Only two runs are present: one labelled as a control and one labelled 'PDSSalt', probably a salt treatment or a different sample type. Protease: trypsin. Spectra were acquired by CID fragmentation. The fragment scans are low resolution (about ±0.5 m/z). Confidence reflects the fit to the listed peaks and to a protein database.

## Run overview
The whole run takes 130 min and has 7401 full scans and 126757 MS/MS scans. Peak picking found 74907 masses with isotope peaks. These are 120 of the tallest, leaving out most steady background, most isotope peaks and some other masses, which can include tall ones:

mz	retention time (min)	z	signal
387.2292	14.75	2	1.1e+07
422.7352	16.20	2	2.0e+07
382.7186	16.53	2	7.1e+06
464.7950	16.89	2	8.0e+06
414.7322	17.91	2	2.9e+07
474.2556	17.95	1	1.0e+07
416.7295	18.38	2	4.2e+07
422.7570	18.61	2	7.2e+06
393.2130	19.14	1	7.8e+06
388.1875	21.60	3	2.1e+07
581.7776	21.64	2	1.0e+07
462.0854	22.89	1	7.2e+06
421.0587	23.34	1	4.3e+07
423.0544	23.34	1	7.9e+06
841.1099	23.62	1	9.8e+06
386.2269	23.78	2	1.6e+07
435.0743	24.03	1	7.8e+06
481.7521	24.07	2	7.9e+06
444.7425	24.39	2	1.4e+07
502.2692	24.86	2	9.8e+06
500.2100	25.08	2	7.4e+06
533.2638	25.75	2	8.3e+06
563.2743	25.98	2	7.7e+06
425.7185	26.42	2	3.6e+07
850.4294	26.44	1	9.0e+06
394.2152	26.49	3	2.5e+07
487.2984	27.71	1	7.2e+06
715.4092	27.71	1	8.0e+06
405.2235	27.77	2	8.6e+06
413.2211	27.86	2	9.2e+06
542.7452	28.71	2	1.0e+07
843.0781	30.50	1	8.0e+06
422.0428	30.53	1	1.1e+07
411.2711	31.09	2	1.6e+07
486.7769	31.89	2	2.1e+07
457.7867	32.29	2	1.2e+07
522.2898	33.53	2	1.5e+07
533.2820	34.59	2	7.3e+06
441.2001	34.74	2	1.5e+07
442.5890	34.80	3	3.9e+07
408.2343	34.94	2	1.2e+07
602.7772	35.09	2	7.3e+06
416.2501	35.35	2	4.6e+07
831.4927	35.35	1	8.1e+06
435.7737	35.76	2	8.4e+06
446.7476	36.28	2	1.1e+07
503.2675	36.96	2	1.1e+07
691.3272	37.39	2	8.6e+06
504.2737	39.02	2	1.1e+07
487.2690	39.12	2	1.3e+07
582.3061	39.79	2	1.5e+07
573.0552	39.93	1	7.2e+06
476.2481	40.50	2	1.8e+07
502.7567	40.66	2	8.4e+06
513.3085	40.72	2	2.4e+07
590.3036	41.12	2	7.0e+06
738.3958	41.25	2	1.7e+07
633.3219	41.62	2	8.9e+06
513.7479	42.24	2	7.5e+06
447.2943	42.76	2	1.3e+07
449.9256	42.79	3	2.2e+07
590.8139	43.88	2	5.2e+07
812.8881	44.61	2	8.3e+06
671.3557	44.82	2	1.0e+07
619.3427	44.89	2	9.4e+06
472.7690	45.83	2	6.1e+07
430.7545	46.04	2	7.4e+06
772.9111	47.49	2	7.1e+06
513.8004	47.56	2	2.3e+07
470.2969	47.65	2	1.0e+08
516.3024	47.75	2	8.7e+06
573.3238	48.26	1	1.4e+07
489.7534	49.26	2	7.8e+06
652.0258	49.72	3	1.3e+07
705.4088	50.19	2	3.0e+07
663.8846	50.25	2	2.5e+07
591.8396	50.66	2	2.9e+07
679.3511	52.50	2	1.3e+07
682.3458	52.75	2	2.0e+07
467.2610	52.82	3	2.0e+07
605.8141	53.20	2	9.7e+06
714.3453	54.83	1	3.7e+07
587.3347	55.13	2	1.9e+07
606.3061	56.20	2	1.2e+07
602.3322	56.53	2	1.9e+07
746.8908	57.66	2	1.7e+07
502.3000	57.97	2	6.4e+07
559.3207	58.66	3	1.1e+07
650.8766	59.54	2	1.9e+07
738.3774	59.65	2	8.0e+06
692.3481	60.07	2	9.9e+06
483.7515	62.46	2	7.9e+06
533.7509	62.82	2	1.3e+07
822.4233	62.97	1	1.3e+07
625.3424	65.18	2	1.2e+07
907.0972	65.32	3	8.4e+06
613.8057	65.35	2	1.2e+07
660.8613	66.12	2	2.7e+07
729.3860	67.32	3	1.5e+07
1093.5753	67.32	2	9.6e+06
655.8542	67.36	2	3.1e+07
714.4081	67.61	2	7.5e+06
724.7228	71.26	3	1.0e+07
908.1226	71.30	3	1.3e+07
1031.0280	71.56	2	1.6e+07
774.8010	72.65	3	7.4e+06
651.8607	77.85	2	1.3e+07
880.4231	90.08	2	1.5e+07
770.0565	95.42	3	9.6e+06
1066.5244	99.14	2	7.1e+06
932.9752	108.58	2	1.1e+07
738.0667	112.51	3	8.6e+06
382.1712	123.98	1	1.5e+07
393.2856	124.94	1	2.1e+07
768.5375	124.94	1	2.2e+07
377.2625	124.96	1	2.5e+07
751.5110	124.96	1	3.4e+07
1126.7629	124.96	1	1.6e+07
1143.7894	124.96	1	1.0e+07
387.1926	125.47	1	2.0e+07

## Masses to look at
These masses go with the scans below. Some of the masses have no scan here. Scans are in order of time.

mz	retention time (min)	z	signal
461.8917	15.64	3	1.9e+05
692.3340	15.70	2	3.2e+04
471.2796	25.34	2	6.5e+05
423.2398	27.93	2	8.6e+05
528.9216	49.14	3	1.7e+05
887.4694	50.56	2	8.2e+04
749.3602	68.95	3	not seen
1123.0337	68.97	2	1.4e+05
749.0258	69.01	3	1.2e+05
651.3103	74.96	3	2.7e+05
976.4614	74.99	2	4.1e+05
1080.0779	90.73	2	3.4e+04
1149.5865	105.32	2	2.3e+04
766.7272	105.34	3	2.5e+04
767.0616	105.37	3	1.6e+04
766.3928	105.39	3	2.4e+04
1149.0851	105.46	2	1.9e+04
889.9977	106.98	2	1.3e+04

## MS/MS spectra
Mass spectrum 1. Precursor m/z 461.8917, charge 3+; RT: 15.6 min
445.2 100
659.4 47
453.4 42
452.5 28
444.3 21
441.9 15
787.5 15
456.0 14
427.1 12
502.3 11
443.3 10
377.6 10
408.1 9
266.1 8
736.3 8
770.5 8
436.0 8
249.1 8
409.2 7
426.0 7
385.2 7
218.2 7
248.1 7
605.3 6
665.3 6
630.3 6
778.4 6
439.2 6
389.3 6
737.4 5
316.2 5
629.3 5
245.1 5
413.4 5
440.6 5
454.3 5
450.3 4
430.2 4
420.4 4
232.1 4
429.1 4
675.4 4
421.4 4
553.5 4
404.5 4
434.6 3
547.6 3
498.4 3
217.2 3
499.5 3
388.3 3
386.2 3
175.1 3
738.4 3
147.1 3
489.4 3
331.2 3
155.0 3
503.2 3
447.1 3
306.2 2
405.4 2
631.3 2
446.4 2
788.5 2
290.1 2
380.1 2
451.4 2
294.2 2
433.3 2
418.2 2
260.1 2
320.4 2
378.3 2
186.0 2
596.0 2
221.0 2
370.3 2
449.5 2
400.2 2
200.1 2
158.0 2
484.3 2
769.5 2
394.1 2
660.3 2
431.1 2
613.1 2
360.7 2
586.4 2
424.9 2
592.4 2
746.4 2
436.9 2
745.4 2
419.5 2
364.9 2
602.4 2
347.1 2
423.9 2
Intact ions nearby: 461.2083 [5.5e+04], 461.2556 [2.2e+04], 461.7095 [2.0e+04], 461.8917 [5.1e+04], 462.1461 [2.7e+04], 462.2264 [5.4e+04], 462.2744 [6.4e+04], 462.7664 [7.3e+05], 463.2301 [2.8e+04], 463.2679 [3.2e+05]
Fragment matches: [(175.1, "y1"), (290.1, "y2"), (377.6, "b6 2+"), (389.3, "y3"), (441.9, "y7 2+ or b7 2+"), (456.0, "precursor-H2O 3+"), (502.3, "y4 or b4"), (630.3, "y5"), (631.3, "y5 isotope")]
Top candidate: TREDHDQLVDR (probable)

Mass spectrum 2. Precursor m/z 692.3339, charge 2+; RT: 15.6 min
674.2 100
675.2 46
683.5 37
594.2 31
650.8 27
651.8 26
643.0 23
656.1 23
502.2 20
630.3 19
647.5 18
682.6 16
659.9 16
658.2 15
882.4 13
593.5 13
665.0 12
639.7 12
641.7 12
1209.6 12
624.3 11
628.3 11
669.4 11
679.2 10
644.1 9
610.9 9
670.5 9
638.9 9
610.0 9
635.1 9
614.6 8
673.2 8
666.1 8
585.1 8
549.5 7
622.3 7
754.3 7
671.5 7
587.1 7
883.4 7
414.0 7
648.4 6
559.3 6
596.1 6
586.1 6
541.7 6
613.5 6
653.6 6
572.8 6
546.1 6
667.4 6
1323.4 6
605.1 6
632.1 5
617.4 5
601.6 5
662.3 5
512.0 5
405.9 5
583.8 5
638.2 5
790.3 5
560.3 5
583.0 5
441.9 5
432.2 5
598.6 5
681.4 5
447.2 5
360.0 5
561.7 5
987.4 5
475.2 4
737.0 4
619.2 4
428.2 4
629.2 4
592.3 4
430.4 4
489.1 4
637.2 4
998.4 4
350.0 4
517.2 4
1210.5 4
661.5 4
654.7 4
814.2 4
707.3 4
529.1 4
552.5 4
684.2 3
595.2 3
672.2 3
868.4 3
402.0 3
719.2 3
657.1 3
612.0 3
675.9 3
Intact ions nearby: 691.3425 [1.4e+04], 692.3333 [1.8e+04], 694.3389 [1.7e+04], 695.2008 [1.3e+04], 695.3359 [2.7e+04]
Fragment matches: [(502.2, "b4 or y4"), (622.3, "b5-NH3"), (630.3, "y5"), (641.7, "y10 2+"), (683.5, "precursor-H2O 2+"), (754.3, "b6"), (882.4, "y7 or b7"), (1209.6, "b10"), (1210.5, "b10 isotope")]
Top candidate: TREDHDQLVDR (outside chance)

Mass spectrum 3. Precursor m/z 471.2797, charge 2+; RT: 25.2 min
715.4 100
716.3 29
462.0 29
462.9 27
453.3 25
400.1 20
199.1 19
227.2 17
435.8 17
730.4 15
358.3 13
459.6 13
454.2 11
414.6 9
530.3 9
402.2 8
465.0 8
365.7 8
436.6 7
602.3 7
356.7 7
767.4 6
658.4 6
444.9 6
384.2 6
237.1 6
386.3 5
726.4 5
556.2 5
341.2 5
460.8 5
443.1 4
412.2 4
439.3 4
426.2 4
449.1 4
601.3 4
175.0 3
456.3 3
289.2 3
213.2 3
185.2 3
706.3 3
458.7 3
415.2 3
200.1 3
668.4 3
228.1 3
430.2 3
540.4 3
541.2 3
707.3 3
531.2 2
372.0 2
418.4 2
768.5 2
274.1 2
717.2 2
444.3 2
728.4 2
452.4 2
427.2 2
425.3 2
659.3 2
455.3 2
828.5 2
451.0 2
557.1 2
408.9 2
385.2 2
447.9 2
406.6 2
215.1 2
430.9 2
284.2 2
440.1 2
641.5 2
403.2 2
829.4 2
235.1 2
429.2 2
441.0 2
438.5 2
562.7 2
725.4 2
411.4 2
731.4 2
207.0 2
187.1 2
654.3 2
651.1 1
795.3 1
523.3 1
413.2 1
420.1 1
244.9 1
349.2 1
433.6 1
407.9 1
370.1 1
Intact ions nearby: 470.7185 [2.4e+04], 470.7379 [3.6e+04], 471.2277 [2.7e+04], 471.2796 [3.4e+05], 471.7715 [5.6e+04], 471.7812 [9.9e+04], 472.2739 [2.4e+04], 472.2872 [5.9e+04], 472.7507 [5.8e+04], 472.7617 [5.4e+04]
Fragment matches: [(175.0, "y1"), (199.1, "a2"), (227.2, "b2"), (274.1, "y2"), (341.2, "b4"), (358.3, "y7 2+"), (402.2, "y3"), (403.2, "y3 isotope"), (412.2, "b5"), (413.2, "b5 isotope"), (414.6, "y8 2+"), (530.3, "y4"), (531.2, "y4 isotope"), (540.4, "b6"), (601.3, "y5"), (658.4, "y6"), (659.3, "y6 isotope"), (668.4, "b7"), (715.4, "y7"), (716.3, "y7 isotope"), (767.4, "b8"), (768.5, "b8 isotope"), (828.5, "y8")]
Top candidate: LLGGAQQVR (secure)

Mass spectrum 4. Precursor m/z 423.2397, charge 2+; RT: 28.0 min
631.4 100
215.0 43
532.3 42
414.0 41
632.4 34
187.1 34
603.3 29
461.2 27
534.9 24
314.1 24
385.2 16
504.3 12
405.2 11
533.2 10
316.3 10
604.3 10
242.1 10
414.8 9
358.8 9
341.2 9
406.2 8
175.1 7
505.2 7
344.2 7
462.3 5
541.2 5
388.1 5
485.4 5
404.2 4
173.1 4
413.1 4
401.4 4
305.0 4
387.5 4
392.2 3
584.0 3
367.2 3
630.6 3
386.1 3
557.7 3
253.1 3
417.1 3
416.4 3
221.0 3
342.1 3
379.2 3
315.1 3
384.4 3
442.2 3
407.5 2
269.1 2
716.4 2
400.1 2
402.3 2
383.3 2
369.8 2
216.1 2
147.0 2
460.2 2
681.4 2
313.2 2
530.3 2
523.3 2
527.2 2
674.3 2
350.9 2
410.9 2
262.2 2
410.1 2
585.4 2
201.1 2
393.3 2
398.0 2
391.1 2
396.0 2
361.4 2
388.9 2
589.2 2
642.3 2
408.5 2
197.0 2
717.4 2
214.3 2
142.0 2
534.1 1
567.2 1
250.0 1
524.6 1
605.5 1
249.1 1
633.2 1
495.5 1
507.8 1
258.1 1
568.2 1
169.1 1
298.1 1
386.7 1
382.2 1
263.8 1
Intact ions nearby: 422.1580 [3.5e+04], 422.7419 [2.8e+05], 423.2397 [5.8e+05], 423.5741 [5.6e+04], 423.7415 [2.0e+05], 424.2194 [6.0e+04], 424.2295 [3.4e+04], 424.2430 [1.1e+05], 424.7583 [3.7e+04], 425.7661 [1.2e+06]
Fragment matches: [(187.1, "a2"), (215.0, "b2"), (314.1, "b3"), (316.3, "y7 2+"), (367.2, "b4-H2O"), (385.2, "b4"), (386.1, "b4 isotope"), (404.2, "y4"), (414.0, "precursor-H2O 2+"), (442.2, "b5"), (461.2, "y5"), (462.3, "y5 isotope"), (523.3, "b6-H2O"), (532.3, "y6"), (533.2, "y6 isotope"), (541.2, "b6"), (631.4, "y7"), (632.4, "y7 isotope"), (681.4, "b8-H2O")]
Top candidate: DVVAGVTGK (secure)

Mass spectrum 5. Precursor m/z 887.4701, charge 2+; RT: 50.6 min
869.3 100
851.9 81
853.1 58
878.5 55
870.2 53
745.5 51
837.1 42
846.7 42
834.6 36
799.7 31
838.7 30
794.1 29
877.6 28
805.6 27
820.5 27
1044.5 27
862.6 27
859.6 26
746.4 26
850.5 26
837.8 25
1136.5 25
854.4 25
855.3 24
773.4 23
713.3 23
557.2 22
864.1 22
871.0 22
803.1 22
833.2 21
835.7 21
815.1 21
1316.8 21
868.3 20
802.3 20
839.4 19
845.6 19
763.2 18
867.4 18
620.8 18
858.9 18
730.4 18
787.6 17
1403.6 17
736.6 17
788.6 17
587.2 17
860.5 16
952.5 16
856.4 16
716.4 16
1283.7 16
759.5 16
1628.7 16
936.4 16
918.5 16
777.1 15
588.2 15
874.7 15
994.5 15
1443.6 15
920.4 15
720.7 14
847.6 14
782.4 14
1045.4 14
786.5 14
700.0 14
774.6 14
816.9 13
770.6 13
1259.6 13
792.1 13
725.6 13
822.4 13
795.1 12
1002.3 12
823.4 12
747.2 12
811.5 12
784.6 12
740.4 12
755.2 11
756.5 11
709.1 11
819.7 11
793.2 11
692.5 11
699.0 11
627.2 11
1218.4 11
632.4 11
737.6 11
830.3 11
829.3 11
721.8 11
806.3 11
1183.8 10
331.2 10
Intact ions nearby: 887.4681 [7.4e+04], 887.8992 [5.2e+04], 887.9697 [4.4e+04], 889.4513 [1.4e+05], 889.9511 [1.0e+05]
Fragment matches: [(331.2, "y3"), (632.4, "y6"), (713.3, "b8-NH3"), (730.4, "b8"), (745.5, "y7"), (746.4, "y7 isotope"), (787.6, "b9"), (859.6, "y8"), (860.5, "y8 isotope"), (878.5, "precursor-H2O 2+"), (1044.5, "y10"), (1045.4, "y10 isotope"), (1259.6, "y12"), (1316.8, "y13"), (1403.6, "y14"), (1443.6, "b15")]
Top candidate: VALSSGSQGQNLDSVLAK (secure)

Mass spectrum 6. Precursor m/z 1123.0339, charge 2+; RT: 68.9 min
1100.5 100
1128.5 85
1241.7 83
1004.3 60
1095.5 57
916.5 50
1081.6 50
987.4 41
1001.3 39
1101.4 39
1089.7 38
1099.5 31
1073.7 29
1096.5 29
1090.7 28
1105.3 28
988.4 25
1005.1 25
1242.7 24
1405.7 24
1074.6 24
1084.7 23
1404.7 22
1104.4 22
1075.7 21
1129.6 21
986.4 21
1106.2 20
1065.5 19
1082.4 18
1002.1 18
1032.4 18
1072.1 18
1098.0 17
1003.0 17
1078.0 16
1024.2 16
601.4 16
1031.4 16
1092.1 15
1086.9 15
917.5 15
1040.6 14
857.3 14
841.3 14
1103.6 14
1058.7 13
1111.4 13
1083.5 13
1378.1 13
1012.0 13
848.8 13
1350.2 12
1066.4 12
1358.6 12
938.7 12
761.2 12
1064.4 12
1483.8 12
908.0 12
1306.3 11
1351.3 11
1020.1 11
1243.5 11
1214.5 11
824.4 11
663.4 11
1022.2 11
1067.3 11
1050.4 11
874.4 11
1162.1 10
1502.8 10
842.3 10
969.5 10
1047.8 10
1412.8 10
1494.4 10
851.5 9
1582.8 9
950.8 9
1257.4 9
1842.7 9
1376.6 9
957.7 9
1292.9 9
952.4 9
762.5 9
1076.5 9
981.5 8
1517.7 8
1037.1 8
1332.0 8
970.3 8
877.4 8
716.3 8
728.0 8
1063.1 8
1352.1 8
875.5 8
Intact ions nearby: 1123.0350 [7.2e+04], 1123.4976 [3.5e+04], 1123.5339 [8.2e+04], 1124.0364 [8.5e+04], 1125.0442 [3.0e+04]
Fragment matches: [(601.4, "y6"), (716.3, "y7"), (824.4, "b7-NH3"), (841.3, "b7"), (916.5, "y9"), (917.5, "y9 isotope"), (986.4, "b8-H2O"), (987.4, "b8-NH3"), (988.4, "b8-NH3 isotope"), (1001.3, "y18 2+"), (1004.3, "b8"), (1031.4, "y10"), (1099.5, "b9-H2O"), (1100.5, "b9-NH3"), (1101.4, "b9-NH3 isotope"), (1128.5, "y11"), (1129.6, "y11 isotope"), (1241.7, "y12"), (1242.7, "y12 isotope"), (1404.7, "y13"), (1405.7, "y13 isotope"), (1517.7, "y14")]
Top candidate: NEPEEELYIPDTVDVVGGNR (secure)

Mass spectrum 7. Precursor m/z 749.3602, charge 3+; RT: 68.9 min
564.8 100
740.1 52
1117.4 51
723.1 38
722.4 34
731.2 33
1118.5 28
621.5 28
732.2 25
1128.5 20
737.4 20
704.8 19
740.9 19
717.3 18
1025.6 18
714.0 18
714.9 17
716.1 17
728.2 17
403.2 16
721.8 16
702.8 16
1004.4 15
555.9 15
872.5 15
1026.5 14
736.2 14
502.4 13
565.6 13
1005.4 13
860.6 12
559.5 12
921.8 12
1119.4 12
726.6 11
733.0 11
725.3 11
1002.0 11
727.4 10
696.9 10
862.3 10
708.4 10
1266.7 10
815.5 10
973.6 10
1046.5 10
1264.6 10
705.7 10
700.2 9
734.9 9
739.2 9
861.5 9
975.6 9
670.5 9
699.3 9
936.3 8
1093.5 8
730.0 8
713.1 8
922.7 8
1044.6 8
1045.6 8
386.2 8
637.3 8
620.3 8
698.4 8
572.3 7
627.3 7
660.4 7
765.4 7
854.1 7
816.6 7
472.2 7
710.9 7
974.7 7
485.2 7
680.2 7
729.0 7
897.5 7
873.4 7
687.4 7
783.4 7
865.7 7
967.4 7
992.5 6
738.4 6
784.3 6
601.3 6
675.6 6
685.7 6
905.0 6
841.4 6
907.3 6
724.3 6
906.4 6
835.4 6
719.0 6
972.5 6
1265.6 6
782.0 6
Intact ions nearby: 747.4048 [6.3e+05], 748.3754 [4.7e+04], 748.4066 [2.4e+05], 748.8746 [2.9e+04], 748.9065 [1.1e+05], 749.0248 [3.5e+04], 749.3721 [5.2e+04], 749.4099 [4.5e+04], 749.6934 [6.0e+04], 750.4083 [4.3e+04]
Fragment matches: [(403.2, "y4"), (485.2, "y5-NH3"), (564.8, "y11 2+"), (601.3, "y6"), (621.5, "y12 2+"), (699.3, "y7-NH3"), (700.2, "a6"), (702.8, "y13 2+"), (728.2, "b6"), (765.4, "b13 2+"), (815.5, "y8"), (841.4, "b7"), (872.5, "b15 2+"), (1004.4, "b8"), (1117.4, "b9"), (1118.5, "b9 isotope"), (1128.5, "y11")]
Top candidate: NEPEEELYIPDTVDVVGGNR selected as M+1 (probable)

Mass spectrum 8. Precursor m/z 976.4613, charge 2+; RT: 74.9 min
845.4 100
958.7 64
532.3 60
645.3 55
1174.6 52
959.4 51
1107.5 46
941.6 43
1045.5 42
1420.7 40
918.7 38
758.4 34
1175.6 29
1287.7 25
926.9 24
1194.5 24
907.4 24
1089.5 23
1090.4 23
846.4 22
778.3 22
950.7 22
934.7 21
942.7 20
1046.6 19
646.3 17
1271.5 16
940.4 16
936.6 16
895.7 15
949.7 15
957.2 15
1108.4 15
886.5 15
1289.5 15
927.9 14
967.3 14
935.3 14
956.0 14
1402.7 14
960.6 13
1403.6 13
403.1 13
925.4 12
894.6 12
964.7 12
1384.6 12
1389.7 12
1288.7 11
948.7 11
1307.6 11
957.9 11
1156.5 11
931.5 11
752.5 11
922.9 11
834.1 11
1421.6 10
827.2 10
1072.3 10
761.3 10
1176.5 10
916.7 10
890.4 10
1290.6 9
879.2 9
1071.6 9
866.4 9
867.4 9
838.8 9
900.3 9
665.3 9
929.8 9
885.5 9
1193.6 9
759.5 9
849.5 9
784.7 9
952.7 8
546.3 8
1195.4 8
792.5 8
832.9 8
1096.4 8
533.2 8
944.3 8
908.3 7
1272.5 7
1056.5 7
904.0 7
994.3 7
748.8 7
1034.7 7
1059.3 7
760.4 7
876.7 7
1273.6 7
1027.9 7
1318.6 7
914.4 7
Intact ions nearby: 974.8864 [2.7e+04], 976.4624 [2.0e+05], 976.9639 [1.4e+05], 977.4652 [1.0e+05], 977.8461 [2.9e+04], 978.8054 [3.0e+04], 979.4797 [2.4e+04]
Fragment matches: [(403.1, "y3"), (532.3, "y4"), (533.2, "y4 isotope"), (645.3, "y5"), (646.3, "y5 isotope"), (665.3, "b5"), (758.4, "y6"), (759.5, "y6 isotope"), (761.3, "b6-NH3"), (778.3, "b6"), (845.4, "y7"), (846.4, "y7 isotope"), (890.4, "b7-NH3"), (907.4, "b7"), (908.3, "b7 isotope"), (958.7, "y8"), (994.3, "b8"), (1045.5, "y9"), (1046.6, "y9 isotope"), (1089.5, "b9-H2O"), (1107.5, "b9"), (1108.4, "b9 isotope"), (1174.6, "y10"), (1175.6, "y10 isotope"), (1194.5, "b10"), (1195.4, "b10 isotope"), (1287.7, "y11"), (1288.7, "y11 isotope"), (1289.5, "b11-H2O"), (1307.6, "b11"), (1402.7, "b12-H2O"), (1420.7, "b12"), (1421.6, "b12 isotope")]
Top candidate: DC(cam)FNQIESLSLLENNR (secure)

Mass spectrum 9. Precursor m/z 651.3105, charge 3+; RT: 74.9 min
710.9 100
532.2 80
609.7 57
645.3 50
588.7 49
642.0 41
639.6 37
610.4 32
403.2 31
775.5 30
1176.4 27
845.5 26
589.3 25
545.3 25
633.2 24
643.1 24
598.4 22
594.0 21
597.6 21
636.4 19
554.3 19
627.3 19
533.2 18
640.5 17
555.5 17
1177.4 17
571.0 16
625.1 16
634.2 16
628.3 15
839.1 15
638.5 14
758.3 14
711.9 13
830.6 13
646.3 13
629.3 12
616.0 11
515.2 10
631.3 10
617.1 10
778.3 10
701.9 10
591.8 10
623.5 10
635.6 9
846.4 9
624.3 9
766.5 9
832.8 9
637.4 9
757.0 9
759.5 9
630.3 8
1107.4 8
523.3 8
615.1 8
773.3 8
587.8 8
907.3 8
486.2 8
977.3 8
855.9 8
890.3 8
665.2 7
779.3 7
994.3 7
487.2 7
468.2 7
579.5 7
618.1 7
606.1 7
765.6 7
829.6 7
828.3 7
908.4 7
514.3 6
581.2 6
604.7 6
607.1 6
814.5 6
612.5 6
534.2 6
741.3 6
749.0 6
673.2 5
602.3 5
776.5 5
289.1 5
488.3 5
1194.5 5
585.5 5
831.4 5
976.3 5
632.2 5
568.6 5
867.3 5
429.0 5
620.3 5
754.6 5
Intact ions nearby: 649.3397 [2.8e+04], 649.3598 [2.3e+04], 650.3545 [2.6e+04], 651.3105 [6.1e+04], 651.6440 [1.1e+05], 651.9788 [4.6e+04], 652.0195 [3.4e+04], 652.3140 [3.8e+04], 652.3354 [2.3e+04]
The same neutral mass as scan 8, at another charge and at about the same time. Shared peaks include that scan's b8, b9, b10, y3, y4, y5, y6 and y7.
Fragment matches: [(289.1, "y2"), (403.2, "y3"), (523.3, "y9 2+"), (532.2, "y4"), (533.2, "y4 isotope"), (545.3, "b9-H2O 2+"), (554.3, "b9 2+"), (587.8, "y10 2+"), (588.7, "b10-H2O 2+"), (597.6, "b10 2+"), (627.3, "y5-H2O"), (645.3, "y5"), (646.3, "y5 isotope"), (665.2, "b5"), (701.9, "b12-H2O 2+"), (710.9, "b12 2+"), (741.3, "y6-NH3"), (758.3, "y6"), (765.6, "y13 2+"), (766.5, "b13-H2O 2+"), (775.5, "b13 2+"), (778.3, "b6"), (828.3, "y7-NH3"), (839.1, "y14 2+"), (845.5, "y7"), (846.4, "y7 isotope"), (890.3, "b7-NH3"), (907.3, "b7"), (976.3, "b8-H2O"), (994.3, "b8"), (1107.4, "b9"), (1194.5, "b10")]
Top candidate: DC(cam)FNQIESLSLLENNR (secure)

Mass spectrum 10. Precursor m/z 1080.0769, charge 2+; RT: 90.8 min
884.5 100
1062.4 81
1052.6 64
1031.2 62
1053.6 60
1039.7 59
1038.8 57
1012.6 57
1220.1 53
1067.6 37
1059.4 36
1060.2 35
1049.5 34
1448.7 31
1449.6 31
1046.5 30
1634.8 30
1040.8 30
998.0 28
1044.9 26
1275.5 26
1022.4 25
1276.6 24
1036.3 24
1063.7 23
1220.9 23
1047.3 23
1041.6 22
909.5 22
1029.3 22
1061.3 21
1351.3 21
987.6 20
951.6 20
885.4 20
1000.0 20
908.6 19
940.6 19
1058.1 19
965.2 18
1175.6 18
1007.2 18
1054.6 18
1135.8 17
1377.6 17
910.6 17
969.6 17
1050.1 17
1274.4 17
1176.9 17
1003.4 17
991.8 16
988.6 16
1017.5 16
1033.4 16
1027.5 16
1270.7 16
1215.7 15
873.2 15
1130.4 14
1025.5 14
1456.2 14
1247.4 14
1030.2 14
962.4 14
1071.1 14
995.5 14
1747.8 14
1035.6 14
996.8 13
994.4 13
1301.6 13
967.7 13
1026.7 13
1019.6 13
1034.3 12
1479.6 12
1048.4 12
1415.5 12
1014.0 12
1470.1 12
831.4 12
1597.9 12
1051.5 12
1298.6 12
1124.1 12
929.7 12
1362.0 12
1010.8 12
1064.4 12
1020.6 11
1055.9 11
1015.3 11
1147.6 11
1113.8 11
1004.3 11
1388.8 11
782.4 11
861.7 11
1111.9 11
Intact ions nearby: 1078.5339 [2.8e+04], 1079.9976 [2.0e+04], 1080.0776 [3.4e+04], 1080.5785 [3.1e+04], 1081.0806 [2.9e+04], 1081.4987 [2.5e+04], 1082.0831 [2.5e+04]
Fragment matches: [(782.4, "b7"), (884.5, "y8"), (885.4, "y8 isotope"), (995.5, "y9-NH3"), (1012.6, "y9"), (1071.1, "precursor-H2O 2+"), (1147.6, "b10"), (1175.6, "y10"), (1377.6, "y12"), (1448.7, "y13"), (1449.6, "y13 isotope"), (1634.8, "y14"), (1747.8, "y15")]
Top candidate: QLVALWADSYQPALDLLSR (probable)

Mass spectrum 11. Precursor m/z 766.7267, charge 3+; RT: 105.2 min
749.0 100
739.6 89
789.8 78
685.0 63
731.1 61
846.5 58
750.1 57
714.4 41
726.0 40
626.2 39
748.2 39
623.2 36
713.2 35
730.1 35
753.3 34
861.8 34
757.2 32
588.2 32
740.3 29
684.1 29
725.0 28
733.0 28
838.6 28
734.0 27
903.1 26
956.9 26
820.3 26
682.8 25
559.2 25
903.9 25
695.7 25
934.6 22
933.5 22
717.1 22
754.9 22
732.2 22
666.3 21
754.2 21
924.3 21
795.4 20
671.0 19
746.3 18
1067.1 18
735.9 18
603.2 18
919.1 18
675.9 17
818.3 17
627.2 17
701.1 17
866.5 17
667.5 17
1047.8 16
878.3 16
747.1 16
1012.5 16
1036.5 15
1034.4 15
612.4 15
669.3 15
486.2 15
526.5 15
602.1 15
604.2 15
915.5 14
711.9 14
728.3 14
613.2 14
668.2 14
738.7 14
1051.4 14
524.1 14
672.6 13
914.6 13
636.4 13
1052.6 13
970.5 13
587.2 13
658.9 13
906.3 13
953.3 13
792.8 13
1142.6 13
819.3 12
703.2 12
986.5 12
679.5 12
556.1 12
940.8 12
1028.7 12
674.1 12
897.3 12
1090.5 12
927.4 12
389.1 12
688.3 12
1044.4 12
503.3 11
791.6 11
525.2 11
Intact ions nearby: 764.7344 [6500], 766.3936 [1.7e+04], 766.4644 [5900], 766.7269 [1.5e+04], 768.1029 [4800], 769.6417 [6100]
Fragment matches: [(503.3, "y4"), (588.2, "b5-H2O"), (626.2, "y10 2+"), (666.3, "y5"), (739.6, "y12 2+"), (795.4, "y6"), (820.3, "b7"), (846.5, "y14 2+"), (903.1, "y15 2+"), (933.5, "b8"), (1051.4, "y8")]
Top candidate: ETDFIDVLLSIQQEYNLTR selected as M+1 (secure)

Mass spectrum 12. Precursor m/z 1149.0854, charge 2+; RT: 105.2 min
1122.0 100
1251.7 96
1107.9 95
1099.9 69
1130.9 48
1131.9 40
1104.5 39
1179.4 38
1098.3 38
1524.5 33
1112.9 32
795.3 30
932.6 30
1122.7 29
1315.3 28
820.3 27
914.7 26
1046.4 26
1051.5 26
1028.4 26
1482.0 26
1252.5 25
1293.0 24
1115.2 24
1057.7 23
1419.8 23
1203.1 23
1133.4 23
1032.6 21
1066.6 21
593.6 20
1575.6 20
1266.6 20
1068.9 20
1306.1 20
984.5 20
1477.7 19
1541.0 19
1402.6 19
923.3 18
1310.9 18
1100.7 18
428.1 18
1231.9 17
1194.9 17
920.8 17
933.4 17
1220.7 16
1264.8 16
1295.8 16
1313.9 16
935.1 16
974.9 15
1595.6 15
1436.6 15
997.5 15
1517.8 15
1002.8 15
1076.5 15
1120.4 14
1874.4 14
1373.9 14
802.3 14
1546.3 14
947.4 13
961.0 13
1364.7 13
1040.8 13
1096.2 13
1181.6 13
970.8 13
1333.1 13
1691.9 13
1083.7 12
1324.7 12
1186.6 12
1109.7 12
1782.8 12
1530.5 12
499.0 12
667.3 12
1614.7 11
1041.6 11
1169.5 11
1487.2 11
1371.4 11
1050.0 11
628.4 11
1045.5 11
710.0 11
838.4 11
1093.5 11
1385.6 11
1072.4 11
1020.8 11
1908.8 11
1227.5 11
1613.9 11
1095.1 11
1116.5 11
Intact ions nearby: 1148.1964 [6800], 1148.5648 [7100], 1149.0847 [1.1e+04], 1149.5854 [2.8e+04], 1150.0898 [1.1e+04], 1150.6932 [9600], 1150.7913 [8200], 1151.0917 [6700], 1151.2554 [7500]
Fragment matches: [(795.3, "y6"), (802.3, "b7-H2O"), (820.3, "b7"), (923.3, "y7"), (1028.4, "b9-H2O"), (1046.4, "b9"), (1051.5, "y8"), (1133.4, "b10"), (1251.7, "y10"), (1252.5, "y10 isotope"), (1364.7, "y11"), (1477.7, "y12"), (1614.7, "b14-NH3"), (1691.9, "y14"), (1908.8, "b16")]
Top candidate: ETDFIDVLLSIQQEYNLTR (secure)

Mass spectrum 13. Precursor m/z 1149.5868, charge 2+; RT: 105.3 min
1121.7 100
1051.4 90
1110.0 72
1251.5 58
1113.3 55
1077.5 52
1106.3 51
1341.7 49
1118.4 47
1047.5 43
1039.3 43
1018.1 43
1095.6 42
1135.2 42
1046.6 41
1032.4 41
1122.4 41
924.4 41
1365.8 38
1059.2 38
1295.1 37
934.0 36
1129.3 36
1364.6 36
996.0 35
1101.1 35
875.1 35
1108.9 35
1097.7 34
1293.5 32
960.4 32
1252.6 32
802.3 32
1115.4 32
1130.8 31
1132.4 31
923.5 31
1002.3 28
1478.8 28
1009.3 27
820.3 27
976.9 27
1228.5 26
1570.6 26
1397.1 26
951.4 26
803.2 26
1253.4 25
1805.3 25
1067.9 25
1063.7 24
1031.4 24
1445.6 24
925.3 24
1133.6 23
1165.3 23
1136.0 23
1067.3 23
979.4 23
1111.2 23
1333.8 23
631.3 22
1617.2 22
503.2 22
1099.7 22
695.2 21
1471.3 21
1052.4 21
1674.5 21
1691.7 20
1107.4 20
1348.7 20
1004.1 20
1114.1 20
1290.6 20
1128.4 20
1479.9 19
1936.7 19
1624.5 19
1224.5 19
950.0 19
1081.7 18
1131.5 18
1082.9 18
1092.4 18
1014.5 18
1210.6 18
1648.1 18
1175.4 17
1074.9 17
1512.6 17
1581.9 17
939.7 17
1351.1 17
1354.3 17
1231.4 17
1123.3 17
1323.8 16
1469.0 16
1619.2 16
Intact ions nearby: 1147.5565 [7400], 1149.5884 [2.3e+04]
Fragment matches: [(503.2, "y4"), (802.3, "b7-H2O"), (820.3, "b7"), (923.5, "y7"), (1046.6, "b9"), (1051.4, "y8"), (1052.4, "y8 isotope"), (1115.4, "b10-H2O"), (1228.5, "b11-H2O"), (1251.5, "y10"), (1252.6, "y10 isotope"), (1364.6, "y11"), (1365.8, "y11 isotope"), (1691.7, "y14")]
Top candidate: ETDFIDVLLSIQQEYNLTR selected as M+1 (probable)

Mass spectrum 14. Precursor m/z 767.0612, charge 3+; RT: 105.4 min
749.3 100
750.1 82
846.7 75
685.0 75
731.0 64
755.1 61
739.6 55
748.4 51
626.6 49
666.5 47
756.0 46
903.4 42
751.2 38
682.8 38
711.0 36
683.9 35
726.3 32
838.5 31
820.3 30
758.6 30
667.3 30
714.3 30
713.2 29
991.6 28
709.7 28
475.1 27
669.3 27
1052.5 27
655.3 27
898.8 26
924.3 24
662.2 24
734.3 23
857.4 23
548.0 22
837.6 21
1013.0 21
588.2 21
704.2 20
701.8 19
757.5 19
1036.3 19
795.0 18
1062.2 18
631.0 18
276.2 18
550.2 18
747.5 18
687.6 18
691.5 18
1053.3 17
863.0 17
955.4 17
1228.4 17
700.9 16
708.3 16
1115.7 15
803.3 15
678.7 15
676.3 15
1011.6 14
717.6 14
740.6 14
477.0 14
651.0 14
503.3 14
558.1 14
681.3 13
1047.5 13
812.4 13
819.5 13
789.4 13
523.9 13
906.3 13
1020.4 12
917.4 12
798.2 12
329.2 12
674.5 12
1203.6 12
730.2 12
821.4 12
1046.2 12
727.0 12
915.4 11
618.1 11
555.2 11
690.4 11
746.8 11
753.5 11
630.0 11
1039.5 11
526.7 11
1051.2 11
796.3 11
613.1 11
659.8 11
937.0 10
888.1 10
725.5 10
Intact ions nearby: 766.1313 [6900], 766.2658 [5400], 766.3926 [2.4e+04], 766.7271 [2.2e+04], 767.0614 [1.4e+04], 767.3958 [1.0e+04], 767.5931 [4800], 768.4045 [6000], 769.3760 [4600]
Fragment matches: [(276.2, "y2"), (503.3, "y4"), (523.9, "b9 2+"), (626.6, "y10 2+"), (666.5, "y5"), (682.8, "y11 2+"), (739.6, "y12 2+"), (820.3, "b7"), (821.4, "b7 isotope"), (846.7, "y14 2+"), (903.4, "y15 2+"), (915.4, "b8-H2O"), (1011.6, "b17 2+"), (1062.2, "b18 2+")]
Top candidate: ETDFIDVLLSIQQEYNLTR selected as M+2 (probable)

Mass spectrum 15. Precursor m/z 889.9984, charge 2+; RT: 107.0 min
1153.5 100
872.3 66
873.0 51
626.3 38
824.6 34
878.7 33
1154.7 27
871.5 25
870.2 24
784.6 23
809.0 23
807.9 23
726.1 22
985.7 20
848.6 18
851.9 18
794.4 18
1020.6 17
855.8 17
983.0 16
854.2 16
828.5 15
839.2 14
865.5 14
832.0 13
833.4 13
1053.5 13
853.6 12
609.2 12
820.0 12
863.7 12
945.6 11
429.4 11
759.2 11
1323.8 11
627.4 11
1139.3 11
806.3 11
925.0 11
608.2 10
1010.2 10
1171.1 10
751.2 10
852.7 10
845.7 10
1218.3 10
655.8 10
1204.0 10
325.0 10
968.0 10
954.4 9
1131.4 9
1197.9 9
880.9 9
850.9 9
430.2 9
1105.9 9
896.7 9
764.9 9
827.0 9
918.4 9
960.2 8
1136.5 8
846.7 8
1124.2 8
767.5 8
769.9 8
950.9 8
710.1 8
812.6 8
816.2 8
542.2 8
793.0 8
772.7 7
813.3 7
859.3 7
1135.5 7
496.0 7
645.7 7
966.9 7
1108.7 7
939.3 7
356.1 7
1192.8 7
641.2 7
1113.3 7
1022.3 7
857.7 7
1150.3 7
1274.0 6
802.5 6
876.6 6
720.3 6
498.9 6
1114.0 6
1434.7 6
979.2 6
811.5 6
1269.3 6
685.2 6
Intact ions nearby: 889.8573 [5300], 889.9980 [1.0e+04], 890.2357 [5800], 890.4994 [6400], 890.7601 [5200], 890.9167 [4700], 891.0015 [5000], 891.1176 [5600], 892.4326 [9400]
Fragment matches: [(608.2, "b6-H2O"), (609.2, "b6-NH3"), (626.3, "b6"), (627.4, "b6 isotope"), (759.2, "y7"), (794.4, "b8"), (872.3, "y8"), (880.9, "precursor-H2O 2+"), (1020.6, "b10"), (1135.5, "y11-H2O"), (1153.5, "y11"), (1154.7, "y11 isotope"), (1323.8, "y13"), (1434.7, "b14")]
Top candidate: NLEVGIPALLEDGINVL (favoured)

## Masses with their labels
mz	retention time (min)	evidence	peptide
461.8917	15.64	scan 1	TREDHDQLVDR
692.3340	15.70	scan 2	TREDHDQLVDR (only a guess)
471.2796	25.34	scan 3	LLGGAQQVR
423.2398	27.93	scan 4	DVVAGVTGK
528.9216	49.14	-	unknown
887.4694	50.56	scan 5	VALSSGSQGQNLDSVLAK
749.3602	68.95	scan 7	NEPEEELYIPDTVDVVGGNR selected as M+1
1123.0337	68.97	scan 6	NEPEEELYIPDTVDVVGGNR
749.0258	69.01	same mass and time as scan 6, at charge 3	NEPEEELYIPDTVDVVGGNR
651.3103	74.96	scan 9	DC(cam)FNQIESLSLLENNR
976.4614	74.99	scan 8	DC(cam)FNQIESLSLLENNR
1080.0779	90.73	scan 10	QLVALWADSYQPALDLLSR
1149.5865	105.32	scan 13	ETDFIDVLLSIQQEYNLTR selected as M+1
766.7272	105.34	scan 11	ETDFIDVLLSIQQEYNLTR selected as M+1
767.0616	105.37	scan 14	ETDFIDVLLSIQQEYNLTR selected as M+2
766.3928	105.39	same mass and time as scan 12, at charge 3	ETDFIDVLLSIQQEYNLTR
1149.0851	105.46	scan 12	ETDFIDVLLSIQQEYNLTR
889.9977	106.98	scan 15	NLEVGIPALLEDGINVL (uncertain)